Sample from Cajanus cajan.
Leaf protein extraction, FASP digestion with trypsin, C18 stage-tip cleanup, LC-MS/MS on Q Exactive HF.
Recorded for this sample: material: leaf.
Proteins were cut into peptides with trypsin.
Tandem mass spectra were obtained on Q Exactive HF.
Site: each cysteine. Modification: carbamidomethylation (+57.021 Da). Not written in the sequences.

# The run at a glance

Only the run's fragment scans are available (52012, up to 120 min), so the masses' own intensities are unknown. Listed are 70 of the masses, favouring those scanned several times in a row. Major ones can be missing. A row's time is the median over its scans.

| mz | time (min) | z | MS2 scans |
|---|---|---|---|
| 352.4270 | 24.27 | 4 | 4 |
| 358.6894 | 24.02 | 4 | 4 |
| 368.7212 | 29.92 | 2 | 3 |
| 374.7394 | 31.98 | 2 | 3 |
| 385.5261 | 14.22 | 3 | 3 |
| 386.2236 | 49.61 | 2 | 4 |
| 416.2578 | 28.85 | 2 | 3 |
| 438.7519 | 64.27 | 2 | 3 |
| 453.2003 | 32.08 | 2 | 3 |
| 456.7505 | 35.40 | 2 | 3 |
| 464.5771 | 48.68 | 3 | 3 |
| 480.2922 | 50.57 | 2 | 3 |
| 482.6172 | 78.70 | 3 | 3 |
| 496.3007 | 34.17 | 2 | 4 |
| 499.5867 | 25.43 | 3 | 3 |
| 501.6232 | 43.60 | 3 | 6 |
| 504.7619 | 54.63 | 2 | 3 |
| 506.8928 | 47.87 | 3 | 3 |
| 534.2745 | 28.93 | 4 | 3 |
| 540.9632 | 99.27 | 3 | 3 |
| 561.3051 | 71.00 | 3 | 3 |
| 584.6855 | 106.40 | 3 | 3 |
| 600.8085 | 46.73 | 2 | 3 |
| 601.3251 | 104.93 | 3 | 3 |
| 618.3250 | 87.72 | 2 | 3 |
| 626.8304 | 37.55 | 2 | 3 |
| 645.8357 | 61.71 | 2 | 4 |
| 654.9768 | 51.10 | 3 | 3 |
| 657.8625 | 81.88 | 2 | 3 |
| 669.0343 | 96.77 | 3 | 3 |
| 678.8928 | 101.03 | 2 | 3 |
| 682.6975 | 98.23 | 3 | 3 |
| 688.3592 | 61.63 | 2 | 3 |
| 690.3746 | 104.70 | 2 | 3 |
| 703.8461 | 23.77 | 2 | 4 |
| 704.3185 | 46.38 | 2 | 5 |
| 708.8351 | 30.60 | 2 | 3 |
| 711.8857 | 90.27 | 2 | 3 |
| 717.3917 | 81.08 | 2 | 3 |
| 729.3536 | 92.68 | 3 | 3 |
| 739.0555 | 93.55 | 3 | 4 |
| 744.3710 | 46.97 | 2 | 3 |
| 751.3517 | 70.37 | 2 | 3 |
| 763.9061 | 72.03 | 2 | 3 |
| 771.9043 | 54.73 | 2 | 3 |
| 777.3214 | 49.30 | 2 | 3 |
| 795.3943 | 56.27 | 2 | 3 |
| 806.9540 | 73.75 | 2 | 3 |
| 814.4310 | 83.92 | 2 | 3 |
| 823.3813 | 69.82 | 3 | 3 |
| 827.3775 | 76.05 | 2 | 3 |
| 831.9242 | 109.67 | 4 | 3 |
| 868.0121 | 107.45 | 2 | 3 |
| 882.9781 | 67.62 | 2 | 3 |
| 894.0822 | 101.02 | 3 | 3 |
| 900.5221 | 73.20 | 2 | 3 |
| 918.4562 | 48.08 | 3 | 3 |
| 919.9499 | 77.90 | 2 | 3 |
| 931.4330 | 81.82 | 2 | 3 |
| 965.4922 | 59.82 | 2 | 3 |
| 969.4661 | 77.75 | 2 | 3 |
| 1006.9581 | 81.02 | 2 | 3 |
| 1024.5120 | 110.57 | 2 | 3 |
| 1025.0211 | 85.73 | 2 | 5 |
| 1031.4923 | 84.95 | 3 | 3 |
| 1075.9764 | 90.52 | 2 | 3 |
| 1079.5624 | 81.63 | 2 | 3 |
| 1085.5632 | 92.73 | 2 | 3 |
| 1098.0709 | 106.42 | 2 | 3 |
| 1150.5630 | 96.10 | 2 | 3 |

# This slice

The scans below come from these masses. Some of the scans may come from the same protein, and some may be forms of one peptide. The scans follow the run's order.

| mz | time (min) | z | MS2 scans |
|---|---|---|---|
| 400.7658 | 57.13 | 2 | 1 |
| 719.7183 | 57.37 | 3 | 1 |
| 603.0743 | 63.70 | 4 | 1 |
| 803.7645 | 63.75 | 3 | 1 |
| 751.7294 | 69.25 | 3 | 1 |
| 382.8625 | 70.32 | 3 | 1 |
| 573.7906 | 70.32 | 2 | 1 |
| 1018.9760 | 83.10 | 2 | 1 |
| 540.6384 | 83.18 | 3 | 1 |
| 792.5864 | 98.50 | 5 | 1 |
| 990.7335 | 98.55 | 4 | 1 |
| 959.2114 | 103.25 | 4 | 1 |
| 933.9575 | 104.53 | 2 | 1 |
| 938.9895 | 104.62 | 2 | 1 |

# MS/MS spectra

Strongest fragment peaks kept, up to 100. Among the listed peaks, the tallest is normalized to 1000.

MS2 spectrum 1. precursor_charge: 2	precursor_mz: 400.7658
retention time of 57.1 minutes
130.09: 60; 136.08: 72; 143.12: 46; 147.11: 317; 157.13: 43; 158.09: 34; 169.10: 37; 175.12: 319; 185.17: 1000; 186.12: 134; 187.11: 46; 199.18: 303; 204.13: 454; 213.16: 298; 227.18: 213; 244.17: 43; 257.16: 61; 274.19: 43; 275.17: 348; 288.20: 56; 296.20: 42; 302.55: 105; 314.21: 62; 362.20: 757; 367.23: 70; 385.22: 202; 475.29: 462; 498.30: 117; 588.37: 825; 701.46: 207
Top candidate: VLLLSAGK, 99%
Source protein: Tyrosine--tRNA ligase (KK1_005572, A0A151U0Z2)
Peaks accounted for: 147.11 y1 | 204.13 y2 | 275.17 y3 | 362.20 y4 | 475.29 y5 | 588.37 y6 | 701.46 y7 | 213.16 b2 | 130.09 y1-NH3 | 186.12 y2-H2O | 187.11 y2-NH3 | 257.16 y3-H2O | 185.17 a2 | 199.18 int LL-CO | 227.18 int LL | 296.20 int LLS-H2O | 314.21 int LLS

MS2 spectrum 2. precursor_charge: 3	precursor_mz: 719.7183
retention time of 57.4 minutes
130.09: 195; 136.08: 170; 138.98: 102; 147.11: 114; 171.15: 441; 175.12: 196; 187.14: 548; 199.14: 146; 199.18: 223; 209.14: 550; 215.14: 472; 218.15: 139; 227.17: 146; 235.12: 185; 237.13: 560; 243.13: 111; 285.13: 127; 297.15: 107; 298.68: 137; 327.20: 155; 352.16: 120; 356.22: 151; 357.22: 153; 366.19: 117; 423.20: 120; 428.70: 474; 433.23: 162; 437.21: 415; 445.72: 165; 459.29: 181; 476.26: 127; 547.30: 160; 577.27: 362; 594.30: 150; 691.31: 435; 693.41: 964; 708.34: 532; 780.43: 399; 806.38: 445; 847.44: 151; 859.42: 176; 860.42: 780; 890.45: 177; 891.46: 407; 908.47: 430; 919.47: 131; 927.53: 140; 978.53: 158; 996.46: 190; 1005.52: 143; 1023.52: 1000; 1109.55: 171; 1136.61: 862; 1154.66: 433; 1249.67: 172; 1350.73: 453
Top candidate: HVDAK[+43.0058]NVTILDQSPHQLAK, 90%
Source protein: MPBQ/MBSQ family SAM-binding methyltransferase profile domain-containing protein (KK1_020968, A0A151UBL4)
Peaks accounted for: 147.11 y1 | 218.15 y2 | 459.29 y4 | 298.68 y5++ | 693.41 y6 | 780.43 y7 | 1023.52 y9 | 1136.61 y10 | 1350.73 y12 | 237.13 b2 | 352.16 b3 | 423.20 b4 | 594.30 b5 | 708.34 b6 | 130.09 y1-NH3 | 891.46 y8-NH3 | 1005.52 y9-H2O | 577.27 b5-NH3 | 691.31 b6-NH3 | 890.45 b8-H2O | 445.72 b8-H2O++ | 209.14 a2 | 187.14 int TI-CO | 199.18 int IL-CO | 215.14 int TI | 227.17 int IL | 235.12 int PH | 476.26 int PHQL | 547.30 int PHQLA

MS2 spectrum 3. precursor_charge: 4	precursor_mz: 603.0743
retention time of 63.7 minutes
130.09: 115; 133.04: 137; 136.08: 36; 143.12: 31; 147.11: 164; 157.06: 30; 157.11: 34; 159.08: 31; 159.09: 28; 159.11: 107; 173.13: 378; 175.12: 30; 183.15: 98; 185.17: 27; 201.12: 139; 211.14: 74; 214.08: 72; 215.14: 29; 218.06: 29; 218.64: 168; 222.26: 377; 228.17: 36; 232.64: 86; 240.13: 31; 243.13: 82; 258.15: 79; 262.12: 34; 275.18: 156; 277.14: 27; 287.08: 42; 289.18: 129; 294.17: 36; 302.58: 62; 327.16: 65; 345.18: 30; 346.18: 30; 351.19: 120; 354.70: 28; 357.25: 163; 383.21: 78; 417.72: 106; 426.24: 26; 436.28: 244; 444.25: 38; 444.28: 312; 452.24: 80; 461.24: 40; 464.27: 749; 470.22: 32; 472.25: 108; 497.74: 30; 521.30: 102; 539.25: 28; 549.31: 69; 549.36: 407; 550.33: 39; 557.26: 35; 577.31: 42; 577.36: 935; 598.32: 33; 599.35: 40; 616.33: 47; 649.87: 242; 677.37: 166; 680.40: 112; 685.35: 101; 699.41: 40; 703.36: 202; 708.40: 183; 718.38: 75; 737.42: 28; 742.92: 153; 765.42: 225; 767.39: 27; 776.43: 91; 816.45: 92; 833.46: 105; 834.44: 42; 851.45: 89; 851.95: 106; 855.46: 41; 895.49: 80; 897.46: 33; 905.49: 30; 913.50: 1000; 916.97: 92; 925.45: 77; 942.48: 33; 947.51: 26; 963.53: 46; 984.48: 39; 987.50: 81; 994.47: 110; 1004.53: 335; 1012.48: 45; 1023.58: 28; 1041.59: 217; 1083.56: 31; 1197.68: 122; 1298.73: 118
Top candidate: RHGLIMGCSVTGVKPLSGDSPLK, 99%
Source protein: MPBQ/MBSQ family SAM-binding methyltransferase profile domain-containing protein (KK1_020968, A0A151UBL4)
Peaks accounted for: 147.11 y1 | 357.25 y3 | 444.28 y4 | 616.33 y6 | 703.36 y7 | 816.45 y8 | 913.50 y9 | 1041.59 y10 | 521.30 y10++ | 1197.68 y12 | 599.35 y12++ | 1298.73 y13 | 649.87 y13++ | 699.41 y14++ | 742.92 y15++ | 851.45 y17++ | 916.97 y18++ | 294.17 b2 | 351.19 b3 | 464.27 b4 | 232.64 b4++ | 577.36 b5 | 289.18 b5++ | 708.40 b6 | 354.70 b6++ | 765.42 b7 | 383.21 b7++ | 925.45 b8 | 1012.48 b9 | 130.09 y1-NH3 | 598.32 y6-H2O | 685.35 y7-H2O | 895.49 y9-H2O | 1023.58 y10-H2O | 277.14 b2-NH3 | 994.47 b9-H2O | 497.74 b9-H2O++ | 436.28 a4 | 549.36 a5 | 680.40 a6 | 737.42 a7 | 897.46 a8 | 984.48 a9 | 159.08 int TG | 173.13 int VT-CO | 183.15 int PL-CO | 201.12 int VT | 211.14 int PL | 218.06 int GC | 228.17 int VK | 240.13 int VTG-H2O | 258.15 int VTG | 345.18 int SVTG | 470.22 int PLSGD | 557.26 int PLSGDS | 133.04 imm. C(cam) | 851.95 y17++ isotope

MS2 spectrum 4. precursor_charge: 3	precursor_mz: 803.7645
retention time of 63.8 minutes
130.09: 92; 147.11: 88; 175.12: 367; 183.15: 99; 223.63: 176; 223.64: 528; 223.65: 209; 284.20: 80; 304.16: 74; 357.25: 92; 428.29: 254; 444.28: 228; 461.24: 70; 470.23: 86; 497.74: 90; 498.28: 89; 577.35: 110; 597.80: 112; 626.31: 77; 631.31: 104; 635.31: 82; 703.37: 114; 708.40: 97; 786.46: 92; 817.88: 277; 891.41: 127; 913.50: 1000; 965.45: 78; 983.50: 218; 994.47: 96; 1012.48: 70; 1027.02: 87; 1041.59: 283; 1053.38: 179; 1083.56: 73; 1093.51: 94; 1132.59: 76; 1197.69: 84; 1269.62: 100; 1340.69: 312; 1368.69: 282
The same neutral mass as scan 3, in a different charge state and at about the same time. The peaks in common include that scan's b9, y1, y3, y4, y7, y9, y10 and y12.
Top candidate: RHGLIMGCSVTGVKPLSGDSPLK, 99%
Source protein: MPBQ/MBSQ family SAM-binding methyltransferase profile domain-containing protein (KK1_020968, A0A151UBL4)
Peaks accounted for: 147.11 y1 | 357.25 y3 | 444.28 y4 | 703.37 y7 | 913.50 y9 | 1041.59 y10 | 1197.69 y12 | 577.35 b5 | 708.40 b6 | 1012.48 b9 | 1269.62 b12 | 635.31 b12++ | 1368.69 b13 | 983.50 b19++ | 1027.02 b20++ | 130.09 y1-NH3 | 994.47 b9-H2O | 497.74 b9-H2O++ | 597.80 b11-H2O++ | 626.31 b12-H2O++ | 1340.69 a13 | 284.20 int GLI | 470.23 int PLSGD

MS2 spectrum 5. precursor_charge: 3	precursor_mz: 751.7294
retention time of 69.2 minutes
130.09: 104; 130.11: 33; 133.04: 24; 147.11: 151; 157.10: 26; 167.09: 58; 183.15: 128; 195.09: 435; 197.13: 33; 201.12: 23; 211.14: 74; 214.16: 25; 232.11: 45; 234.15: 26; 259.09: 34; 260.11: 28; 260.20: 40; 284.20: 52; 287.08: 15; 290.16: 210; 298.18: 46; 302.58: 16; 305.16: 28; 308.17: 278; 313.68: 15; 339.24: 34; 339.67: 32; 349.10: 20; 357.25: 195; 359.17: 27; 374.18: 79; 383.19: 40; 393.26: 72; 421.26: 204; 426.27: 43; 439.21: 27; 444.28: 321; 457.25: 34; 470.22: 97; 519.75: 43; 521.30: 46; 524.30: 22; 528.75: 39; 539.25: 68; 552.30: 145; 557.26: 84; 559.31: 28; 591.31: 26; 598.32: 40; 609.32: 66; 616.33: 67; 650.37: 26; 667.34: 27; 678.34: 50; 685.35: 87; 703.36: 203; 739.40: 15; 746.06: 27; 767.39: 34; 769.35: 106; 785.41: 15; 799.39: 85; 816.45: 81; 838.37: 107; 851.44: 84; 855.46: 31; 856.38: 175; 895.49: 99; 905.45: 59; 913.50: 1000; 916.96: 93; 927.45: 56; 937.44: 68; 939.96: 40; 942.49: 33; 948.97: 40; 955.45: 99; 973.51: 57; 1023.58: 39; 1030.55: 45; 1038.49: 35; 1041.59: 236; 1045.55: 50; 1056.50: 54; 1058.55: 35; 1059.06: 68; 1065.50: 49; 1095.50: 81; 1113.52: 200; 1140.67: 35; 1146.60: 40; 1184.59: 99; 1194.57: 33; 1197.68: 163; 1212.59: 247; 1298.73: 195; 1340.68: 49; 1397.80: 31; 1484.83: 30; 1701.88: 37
Relative to scan 3, the neutral mass is about 156.10 Da lighter. Shared peaks include that scan's y8, y9, y10, y10++, y12, y13, y17++ and y18++. Shifted by that mass: scan 3's b3 to 195.09 (b2 here), b4 to 308.17 (b3 here), b5 to 421.26 (b4 here), b6 to 552.30 (b5 here), b7 to 609.32 (b6 here).
Top candidate: HGLIMGCSVTGVKPLSGDSPLK, 99%
Source protein: MPBQ/MBSQ family SAM-binding methyltransferase profile domain-containing protein (KK1_020968, A0A151UBL4)
Peaks accounted for: 147.11 y1 | 260.20 y2 | 357.25 y3 | 444.28 y4 | 559.31 y5 | 616.33 y6 | 703.36 y7 | 816.45 y8 | 913.50 y9 | 457.25 y9++ | 1041.59 y10 | 521.30 y10++ | 1140.67 y11 | 1197.68 y12 | 1298.73 y13 | 1397.80 y14 | 1484.83 y15 | 1701.88 y17 | 851.44 y17++ | 916.96 y18++ | 973.51 y19++ | 1058.55 y21++ | 195.09 b2 | 308.17 b3 | 421.26 b4 | 552.30 b5 | 609.32 b6 | 305.16 b6++ | 769.35 b7 | 856.38 b8 | 955.45 b9 | 1056.50 b10 | 528.75 b10++ | 1113.52 b11 | 557.26 b11++ | 1212.59 b12 | 1340.68 b13 | 905.45 b18++ | 948.97 b19++ | 130.09 y1-NH3 | 339.24 y3-H2O | 426.27 y4-H2O | 598.32 y6-H2O | 685.35 y7-H2O | 895.49 y9-H2O | 1023.58 y10-H2O | 290.16 b3-H2O | 591.31 b6-H2O | 838.37 b8-H2O | 937.44 b9-H2O | 1038.49 b10-H2O | 519.75 b10-H2O++ | 1095.50 b11-H2O | 1194.57 b12-H2O | 767.39 b15-NH3++ | 939.96 b19-H2O++ | 167.09 a2 | 393.26 a4 | 524.30 a5 | 927.45 a9 | 1184.59 a12 | 746.06 parent-NH3+++ | 157.10 int GV | 183.15 int PL-CO | 201.12 int VT | 211.14 int PL | 284.20 int GLI | 298.18 int PLS | 349.10 int MGC | 470.22 int PLSGD | 133.04 imm. C(cam) | 1059.06 y21++ isotope

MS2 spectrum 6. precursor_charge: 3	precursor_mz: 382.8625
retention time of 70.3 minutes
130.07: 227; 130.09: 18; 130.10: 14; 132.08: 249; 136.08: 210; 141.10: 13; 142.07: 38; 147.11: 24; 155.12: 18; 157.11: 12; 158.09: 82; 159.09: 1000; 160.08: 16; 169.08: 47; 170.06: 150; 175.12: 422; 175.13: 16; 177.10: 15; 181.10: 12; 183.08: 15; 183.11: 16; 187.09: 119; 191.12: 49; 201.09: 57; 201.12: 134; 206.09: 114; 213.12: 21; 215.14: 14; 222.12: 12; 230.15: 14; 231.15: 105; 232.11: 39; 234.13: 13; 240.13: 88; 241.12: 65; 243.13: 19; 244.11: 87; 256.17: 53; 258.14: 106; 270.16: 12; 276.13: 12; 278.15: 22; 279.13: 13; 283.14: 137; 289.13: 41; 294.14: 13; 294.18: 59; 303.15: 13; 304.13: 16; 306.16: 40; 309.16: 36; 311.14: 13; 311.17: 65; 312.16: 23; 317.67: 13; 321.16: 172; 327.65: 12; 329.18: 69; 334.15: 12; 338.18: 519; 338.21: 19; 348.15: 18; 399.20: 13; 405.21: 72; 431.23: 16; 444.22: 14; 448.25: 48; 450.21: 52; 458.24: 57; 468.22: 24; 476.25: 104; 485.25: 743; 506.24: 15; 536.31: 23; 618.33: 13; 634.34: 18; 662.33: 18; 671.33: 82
Top candidate: KEAFWFYR, 99%
Source protein: MPBQ/MBSQ family SAM-binding methyltransferase profile domain-containing protein (KK1_020968, A0A151UBL4)
Peaks accounted for: 175.12 y1 | 338.18 y2 | 485.25 y3 | 671.33 y4 | 258.14 b2 | 329.18 b3 | 476.25 b4 | 662.33 b5 | 157.11 y1-H2O | 158.09 y1-NH3 | 321.16 y2-NH3 | 468.22 y3-NH3 | 327.65 y4-NH3++ | 240.13 b2-H2O | 241.12 b2-NH3 | 311.17 b3-H2O | 312.16 b3-NH3 | 458.24 b4-H2O | 230.15 a2 | 448.25 a4 | 634.34 a5 | 183.08 int EA-H2O | 201.09 int EA | 283.14 int FY-CO | 306.16 int FW-CO | 311.14 int FY | 334.15 int FW | 348.15 int EAF | 136.08 imm. Y | 159.09 imm. W

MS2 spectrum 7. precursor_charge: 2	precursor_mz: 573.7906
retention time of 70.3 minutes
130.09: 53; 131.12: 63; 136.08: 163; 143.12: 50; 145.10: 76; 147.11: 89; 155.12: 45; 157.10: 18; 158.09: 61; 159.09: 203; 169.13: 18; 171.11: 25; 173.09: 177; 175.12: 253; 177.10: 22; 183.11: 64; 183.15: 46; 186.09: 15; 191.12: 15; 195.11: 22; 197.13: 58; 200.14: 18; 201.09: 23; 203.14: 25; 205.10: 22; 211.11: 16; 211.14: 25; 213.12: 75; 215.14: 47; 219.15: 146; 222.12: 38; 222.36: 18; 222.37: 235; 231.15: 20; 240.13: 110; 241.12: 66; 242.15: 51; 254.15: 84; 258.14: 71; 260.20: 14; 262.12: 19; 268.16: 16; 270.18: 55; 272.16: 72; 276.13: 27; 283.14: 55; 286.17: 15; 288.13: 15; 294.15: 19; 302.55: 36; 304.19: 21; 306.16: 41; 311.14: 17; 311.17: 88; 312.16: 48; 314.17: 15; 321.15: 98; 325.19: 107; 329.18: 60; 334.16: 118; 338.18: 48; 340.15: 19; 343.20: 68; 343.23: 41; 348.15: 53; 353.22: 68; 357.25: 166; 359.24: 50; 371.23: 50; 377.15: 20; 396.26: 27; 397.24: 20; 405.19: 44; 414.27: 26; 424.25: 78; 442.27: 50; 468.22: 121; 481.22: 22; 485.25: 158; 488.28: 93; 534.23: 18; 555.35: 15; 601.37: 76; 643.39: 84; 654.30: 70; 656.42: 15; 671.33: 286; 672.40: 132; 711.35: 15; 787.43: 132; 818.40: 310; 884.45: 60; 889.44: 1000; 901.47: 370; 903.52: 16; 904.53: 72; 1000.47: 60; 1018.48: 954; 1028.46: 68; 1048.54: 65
The same neutral mass as scan 6, in a different charge state and at about the same time. Shared peaks include that scan's b2, b3, y1, y2, y3 and y4.
Top candidate: KEAFWFYR, 99%
Source protein: MPBQ/MBSQ family SAM-binding methyltransferase profile domain-containing protein (KK1_020968, A0A151UBL4)
Peaks accounted for: 175.12 y1 | 338.18 y2 | 485.25 y3 | 671.33 y4 | 818.40 y5 | 889.44 y6 | 1018.48 y7 | 258.14 b2 | 329.18 b3 | 158.09 y1-NH3 | 321.15 y2-NH3 | 468.22 y3-NH3 | 654.30 y4-NH3 | 1000.47 y7-H2O | 240.13 b2-H2O | 241.12 b2-NH3 | 311.17 b3-H2O | 312.16 b3-NH3 | 173.09 int EA-CO | 201.09 int EA | 283.14 int FY-CO | 306.16 int FW-CO | 311.14 int FY | 334.16 int FW | 348.15 int EAF | 405.19 int AFW | 481.22 int FWF | 534.23 int EAFW | 136.08 imm. Y | 159.09 imm. W

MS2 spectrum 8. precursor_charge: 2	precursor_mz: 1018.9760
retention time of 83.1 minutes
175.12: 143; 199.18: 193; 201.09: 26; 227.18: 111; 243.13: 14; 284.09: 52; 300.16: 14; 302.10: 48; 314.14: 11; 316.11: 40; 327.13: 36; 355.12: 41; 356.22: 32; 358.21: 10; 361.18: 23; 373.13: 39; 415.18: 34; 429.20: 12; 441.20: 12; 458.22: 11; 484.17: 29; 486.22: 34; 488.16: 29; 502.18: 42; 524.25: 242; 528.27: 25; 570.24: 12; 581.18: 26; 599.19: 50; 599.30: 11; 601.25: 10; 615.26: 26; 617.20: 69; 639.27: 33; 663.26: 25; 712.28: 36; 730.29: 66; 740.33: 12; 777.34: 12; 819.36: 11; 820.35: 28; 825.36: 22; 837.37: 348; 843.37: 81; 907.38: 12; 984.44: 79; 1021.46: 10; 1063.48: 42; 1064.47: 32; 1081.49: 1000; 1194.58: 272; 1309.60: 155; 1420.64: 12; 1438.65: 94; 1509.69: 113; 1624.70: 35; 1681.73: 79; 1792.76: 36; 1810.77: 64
Top candidate: IIEGDAEDLPFPTDYADR, 99%
Source protein: MPBQ/MBSQ family SAM-binding methyltransferase profile domain-containing protein (KK1_020968, A0A151UBL4)
Peaks accounted for: 175.12 y1 | 361.18 y3 | 524.25 y4 | 639.27 y5 | 740.33 y6 | 837.37 y7 | 984.44 y8 | 1081.49 y9 | 1194.58 y10 | 1309.60 y11 | 1438.65 y12 | 1509.69 y13 | 1624.70 y14 | 1681.73 y15 | 1810.77 y16 | 227.18 b2 | 356.22 b3 | 528.27 b5 | 599.30 b6 | 843.37 b8 | 819.36 y7-H2O | 820.35 y7-NH3 | 1063.48 y9-H2O | 1064.47 y9-NH3 | 1420.64 y12-H2O | 1792.76 y16-H2O | 825.36 b8-H2O | 199.18 a2 | 201.09 int AE | 243.13 int IE | 284.09 int EGD-H2O | 300.16 int IEG | 302.10 int EGD | 314.14 int PTD | 316.11 int DAE | 358.21 int LPF | 373.13 int EGDA | 415.18 int IEGD | 429.20 int AEDL | 663.26 int PTDYAD

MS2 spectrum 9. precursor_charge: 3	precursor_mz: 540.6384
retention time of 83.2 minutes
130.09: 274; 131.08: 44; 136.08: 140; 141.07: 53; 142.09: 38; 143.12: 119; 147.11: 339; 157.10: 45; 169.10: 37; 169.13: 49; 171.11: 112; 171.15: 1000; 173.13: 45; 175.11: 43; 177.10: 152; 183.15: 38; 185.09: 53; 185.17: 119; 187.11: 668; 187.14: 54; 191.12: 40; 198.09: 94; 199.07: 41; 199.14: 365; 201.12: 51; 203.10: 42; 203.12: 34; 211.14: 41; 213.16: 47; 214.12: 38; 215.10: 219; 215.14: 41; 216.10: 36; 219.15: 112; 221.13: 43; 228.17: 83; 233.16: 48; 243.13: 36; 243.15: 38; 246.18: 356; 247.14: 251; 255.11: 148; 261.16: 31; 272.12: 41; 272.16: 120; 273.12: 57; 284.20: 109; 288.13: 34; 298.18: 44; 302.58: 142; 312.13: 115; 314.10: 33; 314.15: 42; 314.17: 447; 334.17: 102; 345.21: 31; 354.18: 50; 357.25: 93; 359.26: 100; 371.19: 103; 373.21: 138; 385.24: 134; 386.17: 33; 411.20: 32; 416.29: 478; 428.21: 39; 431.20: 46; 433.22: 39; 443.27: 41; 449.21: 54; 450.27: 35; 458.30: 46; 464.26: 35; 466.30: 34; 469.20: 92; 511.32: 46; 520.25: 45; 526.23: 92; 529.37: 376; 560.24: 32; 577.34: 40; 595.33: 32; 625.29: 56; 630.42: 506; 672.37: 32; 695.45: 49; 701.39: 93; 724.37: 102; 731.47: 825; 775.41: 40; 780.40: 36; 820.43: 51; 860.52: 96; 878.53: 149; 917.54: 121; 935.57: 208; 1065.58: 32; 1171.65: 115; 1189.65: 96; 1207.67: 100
Top candidate: VVDVGGGTGFTTLGIVK, 99%
Source protein: MPBQ/MBSQ family SAM-binding methyltransferase profile domain-containing protein (KK1_020968, A0A151UBL4)
Peaks accounted for: 147.11 y1 | 246.18 y2 | 359.26 y3 | 416.29 y4 | 529.37 y5 | 630.42 y6 | 731.47 y7 | 878.53 y8 | 1207.67 y13 | 199.14 b2 | 314.17 b3 | 130.09 y1-NH3 | 228.17 y2-H2O | 860.52 y8-H2O | 917.54 y9-H2O | 1189.65 y13-H2O | 595.33 y13-H2O++ | 724.37 b9-H2O | 171.15 a2 | 143.12 int LG-CO | 157.10 int VG | 171.11 int LG | 175.11 int TT-CO | 185.09 int TT-H2O | 185.17 int IV-CO | 187.11 int VD-CO | 187.14 int TL-CO | 198.09 int GGT-H2O | 203.10 int TT | 213.16 int IV | 214.12 int VGG | 215.10 int VD | 215.14 int TL | 216.10 int GGT | 272.12 int DVG | 272.16 int TLG | 273.12 int GGGT | 284.20 int LGI | 371.19 int VDVG | 373.21 int TTLG | 385.24 int TLGI

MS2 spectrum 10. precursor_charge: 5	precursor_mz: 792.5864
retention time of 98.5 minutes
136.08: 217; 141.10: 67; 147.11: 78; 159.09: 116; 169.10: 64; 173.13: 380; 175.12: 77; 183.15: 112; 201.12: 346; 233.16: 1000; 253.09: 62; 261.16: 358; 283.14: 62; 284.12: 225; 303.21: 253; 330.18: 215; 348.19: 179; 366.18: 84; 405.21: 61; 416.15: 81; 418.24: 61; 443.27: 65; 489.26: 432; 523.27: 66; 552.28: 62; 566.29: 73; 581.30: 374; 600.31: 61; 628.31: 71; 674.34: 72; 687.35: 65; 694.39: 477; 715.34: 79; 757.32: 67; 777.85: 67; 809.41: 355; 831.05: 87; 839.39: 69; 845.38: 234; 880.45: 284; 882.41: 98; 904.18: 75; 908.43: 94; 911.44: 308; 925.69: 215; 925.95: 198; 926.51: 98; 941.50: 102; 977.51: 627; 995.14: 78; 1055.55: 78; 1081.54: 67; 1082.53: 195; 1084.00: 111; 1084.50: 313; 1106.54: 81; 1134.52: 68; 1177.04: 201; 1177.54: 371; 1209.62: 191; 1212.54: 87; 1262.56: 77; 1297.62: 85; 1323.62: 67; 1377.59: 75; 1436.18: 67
Top candidate: FLSIVYDHIINPGHWTEDMRDEALEPADLYDRK, 90%
Source protein: MPBQ/MBSQ family SAM-binding methyltransferase profile domain-containing protein (KK1_020968, A0A151UBL4)
Peaks accounted for: 147.11 y1 | 303.21 y2 | 418.24 y3 | 581.30 y4 | 694.39 y5 | 809.41 y6 | 405.21 y6++ | 880.45 y7 | 977.51 y8 | 489.26 y8++ | 911.44 y15++ | 1084.00 y18++ | 1177.04 y19++ | 1436.18 y24++ | 261.16 b2 | 348.19 b3 | 330.18 b3-H2O | 443.27 b4-H2O | 233.16 a2 | 141.10 int PA-CO | 169.10 int PA | 173.13 int LS-CO | 201.12 int LS | 253.09 int DH | 284.12 int PAD | 366.18 int DHI | 416.15 int YDH | 136.08 imm. Y | 159.09 imm. W | 1177.54 y19++ isotope

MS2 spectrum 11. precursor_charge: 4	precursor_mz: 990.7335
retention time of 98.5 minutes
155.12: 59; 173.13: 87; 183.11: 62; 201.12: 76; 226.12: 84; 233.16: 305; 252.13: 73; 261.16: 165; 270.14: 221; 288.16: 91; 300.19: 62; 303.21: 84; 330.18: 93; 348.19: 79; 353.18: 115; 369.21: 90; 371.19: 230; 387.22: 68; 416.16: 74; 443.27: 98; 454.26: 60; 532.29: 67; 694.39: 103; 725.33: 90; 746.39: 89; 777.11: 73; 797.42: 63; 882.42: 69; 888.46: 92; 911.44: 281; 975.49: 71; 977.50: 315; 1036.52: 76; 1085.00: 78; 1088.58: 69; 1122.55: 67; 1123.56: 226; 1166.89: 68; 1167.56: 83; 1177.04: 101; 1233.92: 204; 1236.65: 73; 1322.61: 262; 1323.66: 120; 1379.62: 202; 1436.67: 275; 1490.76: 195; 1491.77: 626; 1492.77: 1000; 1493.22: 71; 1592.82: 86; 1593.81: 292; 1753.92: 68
Top candidate: FLSIVYDHIINPGHWTEDMRDEALEPADLYDRK selected as M+1, 90%
Source protein: MPBQ/MBSQ family SAM-binding methyltransferase profile domain-containing protein (KK1_020968, A0A151UBL4)
Peaks accounted for: 303.21 y2 | 694.39 y5 | 977.50 y8 | 911.44 y15++ | 1177.04 y19++ | 1322.61 y22++ | 1379.62 y23++ | 1166.89 y29+++ | 261.16 b2 | 348.19 b3 | 975.49 b8 | 1088.58 b9 | 330.18 b3-H2O | 443.27 b4-H2O | 233.16 a2 | 300.19 int SIV | 416.16 int YDH

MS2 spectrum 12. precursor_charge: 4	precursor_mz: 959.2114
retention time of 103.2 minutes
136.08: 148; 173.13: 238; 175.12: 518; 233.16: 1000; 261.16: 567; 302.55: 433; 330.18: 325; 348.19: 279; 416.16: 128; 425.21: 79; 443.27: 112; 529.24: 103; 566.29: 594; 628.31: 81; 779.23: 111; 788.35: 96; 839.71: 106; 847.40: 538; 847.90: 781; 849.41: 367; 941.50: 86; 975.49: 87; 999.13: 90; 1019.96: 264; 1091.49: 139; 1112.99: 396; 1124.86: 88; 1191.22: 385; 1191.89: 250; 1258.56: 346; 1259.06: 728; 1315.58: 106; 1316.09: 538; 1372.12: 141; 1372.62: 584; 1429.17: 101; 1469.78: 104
Top candidate: FLSIVYDHIINPGHWTEDMRDEALEPADLYDR selected as M+3, 90%
Source protein: MPBQ/MBSQ family SAM-binding methyltransferase profile domain-containing protein (KK1_020968, A0A151UBL4)
Peaks accounted for: 175.12 y1 | 566.29 y4 | 849.41 y7 | 425.21 y7++ | 847.40 y14++ | 1019.96 y17++ | 1112.99 y18++ | 1258.56 y21++ | 1315.58 y22++ | 1372.12 y23++ | 261.16 b2 | 348.19 b3 | 975.49 b8 | 1469.78 b13 | 330.18 b3-H2O | 443.27 b4-H2O | 233.16 a2 | 416.16 int YDH | 529.24 int YDHI | 136.08 imm. Y | 847.90 y14++ isotope | 1259.06 y21++ isotope | 1316.09 y22++ isotope | 1372.62 y23++ isotope

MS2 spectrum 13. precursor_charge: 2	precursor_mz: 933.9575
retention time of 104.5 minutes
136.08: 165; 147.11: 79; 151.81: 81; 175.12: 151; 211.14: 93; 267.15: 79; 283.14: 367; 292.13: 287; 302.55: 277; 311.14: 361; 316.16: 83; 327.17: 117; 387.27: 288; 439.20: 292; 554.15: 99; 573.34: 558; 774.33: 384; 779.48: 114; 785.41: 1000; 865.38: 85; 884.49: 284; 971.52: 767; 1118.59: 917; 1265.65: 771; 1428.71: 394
Top candidate: FYQYFFSVPDADVIR, 99%
Source protein: Tyrosine--tRNA ligase (KK1_005572, A0A151U0Z2)
Peaks accounted for: 175.12 y1 | 387.27 y3 | 573.34 y5 | 785.41 y7 | 884.49 y8 | 971.52 y9 | 1118.59 y10 | 1265.65 y11 | 1428.71 y12 | 311.14 b2 | 439.20 b3 | 283.14 a2 | 292.13 int YQ | 136.08 imm. Y

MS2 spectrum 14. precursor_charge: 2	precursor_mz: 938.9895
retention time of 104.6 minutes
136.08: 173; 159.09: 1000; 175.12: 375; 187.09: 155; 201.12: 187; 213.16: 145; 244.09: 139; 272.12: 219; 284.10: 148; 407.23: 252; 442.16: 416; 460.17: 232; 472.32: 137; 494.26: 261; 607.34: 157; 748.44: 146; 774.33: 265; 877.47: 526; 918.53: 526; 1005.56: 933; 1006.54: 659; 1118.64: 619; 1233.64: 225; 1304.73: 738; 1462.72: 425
Top candidate: SEDGAIWLSPTLLSPYK, 99%
Source protein: Tyrosine--tRNA ligase (KK1_005572, A0A151U0Z2)
Peaks accounted for: 407.23 y3 | 494.26 y4 | 607.34 y5 | 918.53 y8 | 1005.56 y9 | 1118.64 y10 | 1304.73 y11 | 460.17 b5 | 442.16 b5-H2O | 201.12 int LS | 244.09 int DGA | 136.08 imm. Y | 159.09 imm. W

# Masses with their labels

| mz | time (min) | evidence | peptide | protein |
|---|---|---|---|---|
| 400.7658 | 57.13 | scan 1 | VLLLSAGK | Tyrosine--tRNA ligase (A0A151U0Z2) |
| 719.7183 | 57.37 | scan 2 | HVDAK[+43.0058]NVTILDQSPHQLAK | MPBQ/MBSQ family SAM-binding methyltransferase profile domain-containing protein (A0A151UBL4) |
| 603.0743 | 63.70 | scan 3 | RHGLIMGCSVTGVKPLSGDSPLK | MPBQ/MBSQ family SAM-binding methyltransferase profile domain-containing protein (A0A151UBL4) |
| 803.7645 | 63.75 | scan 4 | RHGLIMGCSVTGVKPLSGDSPLK | MPBQ/MBSQ family SAM-binding methyltransferase profile domain-containing protein (A0A151UBL4) |
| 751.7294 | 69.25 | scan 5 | HGLIMGCSVTGVKPLSGDSPLK | MPBQ/MBSQ family SAM-binding methyltransferase profile domain-containing protein (A0A151UBL4) |
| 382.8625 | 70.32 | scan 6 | KEAFWFYR | MPBQ/MBSQ family SAM-binding methyltransferase profile domain-containing protein (A0A151UBL4) |
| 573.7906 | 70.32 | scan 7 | KEAFWFYR | MPBQ/MBSQ family SAM-binding methyltransferase profile domain-containing protein (A0A151UBL4) |
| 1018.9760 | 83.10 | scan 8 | IIEGDAEDLPFPTDYADR | MPBQ/MBSQ family SAM-binding methyltransferase profile domain-containing protein (A0A151UBL4) |
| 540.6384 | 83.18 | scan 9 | VVDVGGGTGFTTLGIVK | MPBQ/MBSQ family SAM-binding methyltransferase profile domain-containing protein (A0A151UBL4) |
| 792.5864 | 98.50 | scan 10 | FLSIVYDHIINPGHWTEDMRDEALEPADLYDRK | MPBQ/MBSQ family SAM-binding methyltransferase profile domain-containing protein (A0A151UBL4) |
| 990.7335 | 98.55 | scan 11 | FLSIVYDHIINPGHWTEDMRDEALEPADLYDRK selected as M+1 | MPBQ/MBSQ family SAM-binding methyltransferase profile domain-containing protein (A0A151UBL4) |
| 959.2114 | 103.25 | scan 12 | FLSIVYDHIINPGHWTEDMRDEALEPADLYDR selected as M+3 | MPBQ/MBSQ family SAM-binding methyltransferase profile domain-containing protein (A0A151UBL4) |
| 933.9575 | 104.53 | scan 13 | FYQYFFSVPDADVIR | Tyrosine--tRNA ligase (A0A151U0Z2) |
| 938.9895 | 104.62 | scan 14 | SEDGAIWLSPTLLSPYK | Tyrosine--tRNA ligase (A0A151U0Z2) |

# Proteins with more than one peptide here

- Scans 1, 13 and 14: 3 peptides of Tyrosine--tRNA ligase (KK1_005572, A0A151U0Z2). These scans cover residues 256-287 and 370-377 of its 386 residues.
- Scans 2, 3, 4, 5, 6, 7, 8, 9, 10, 11 and 12: 8 peptides of MPBQ/MBSQ family SAM-binding methyltransferase profile domain-containing protein (KK1_020968, A0A151UBL4). These scans cover residues 76-116, 119-154, 166-183 and 269-291 of its 342 residues.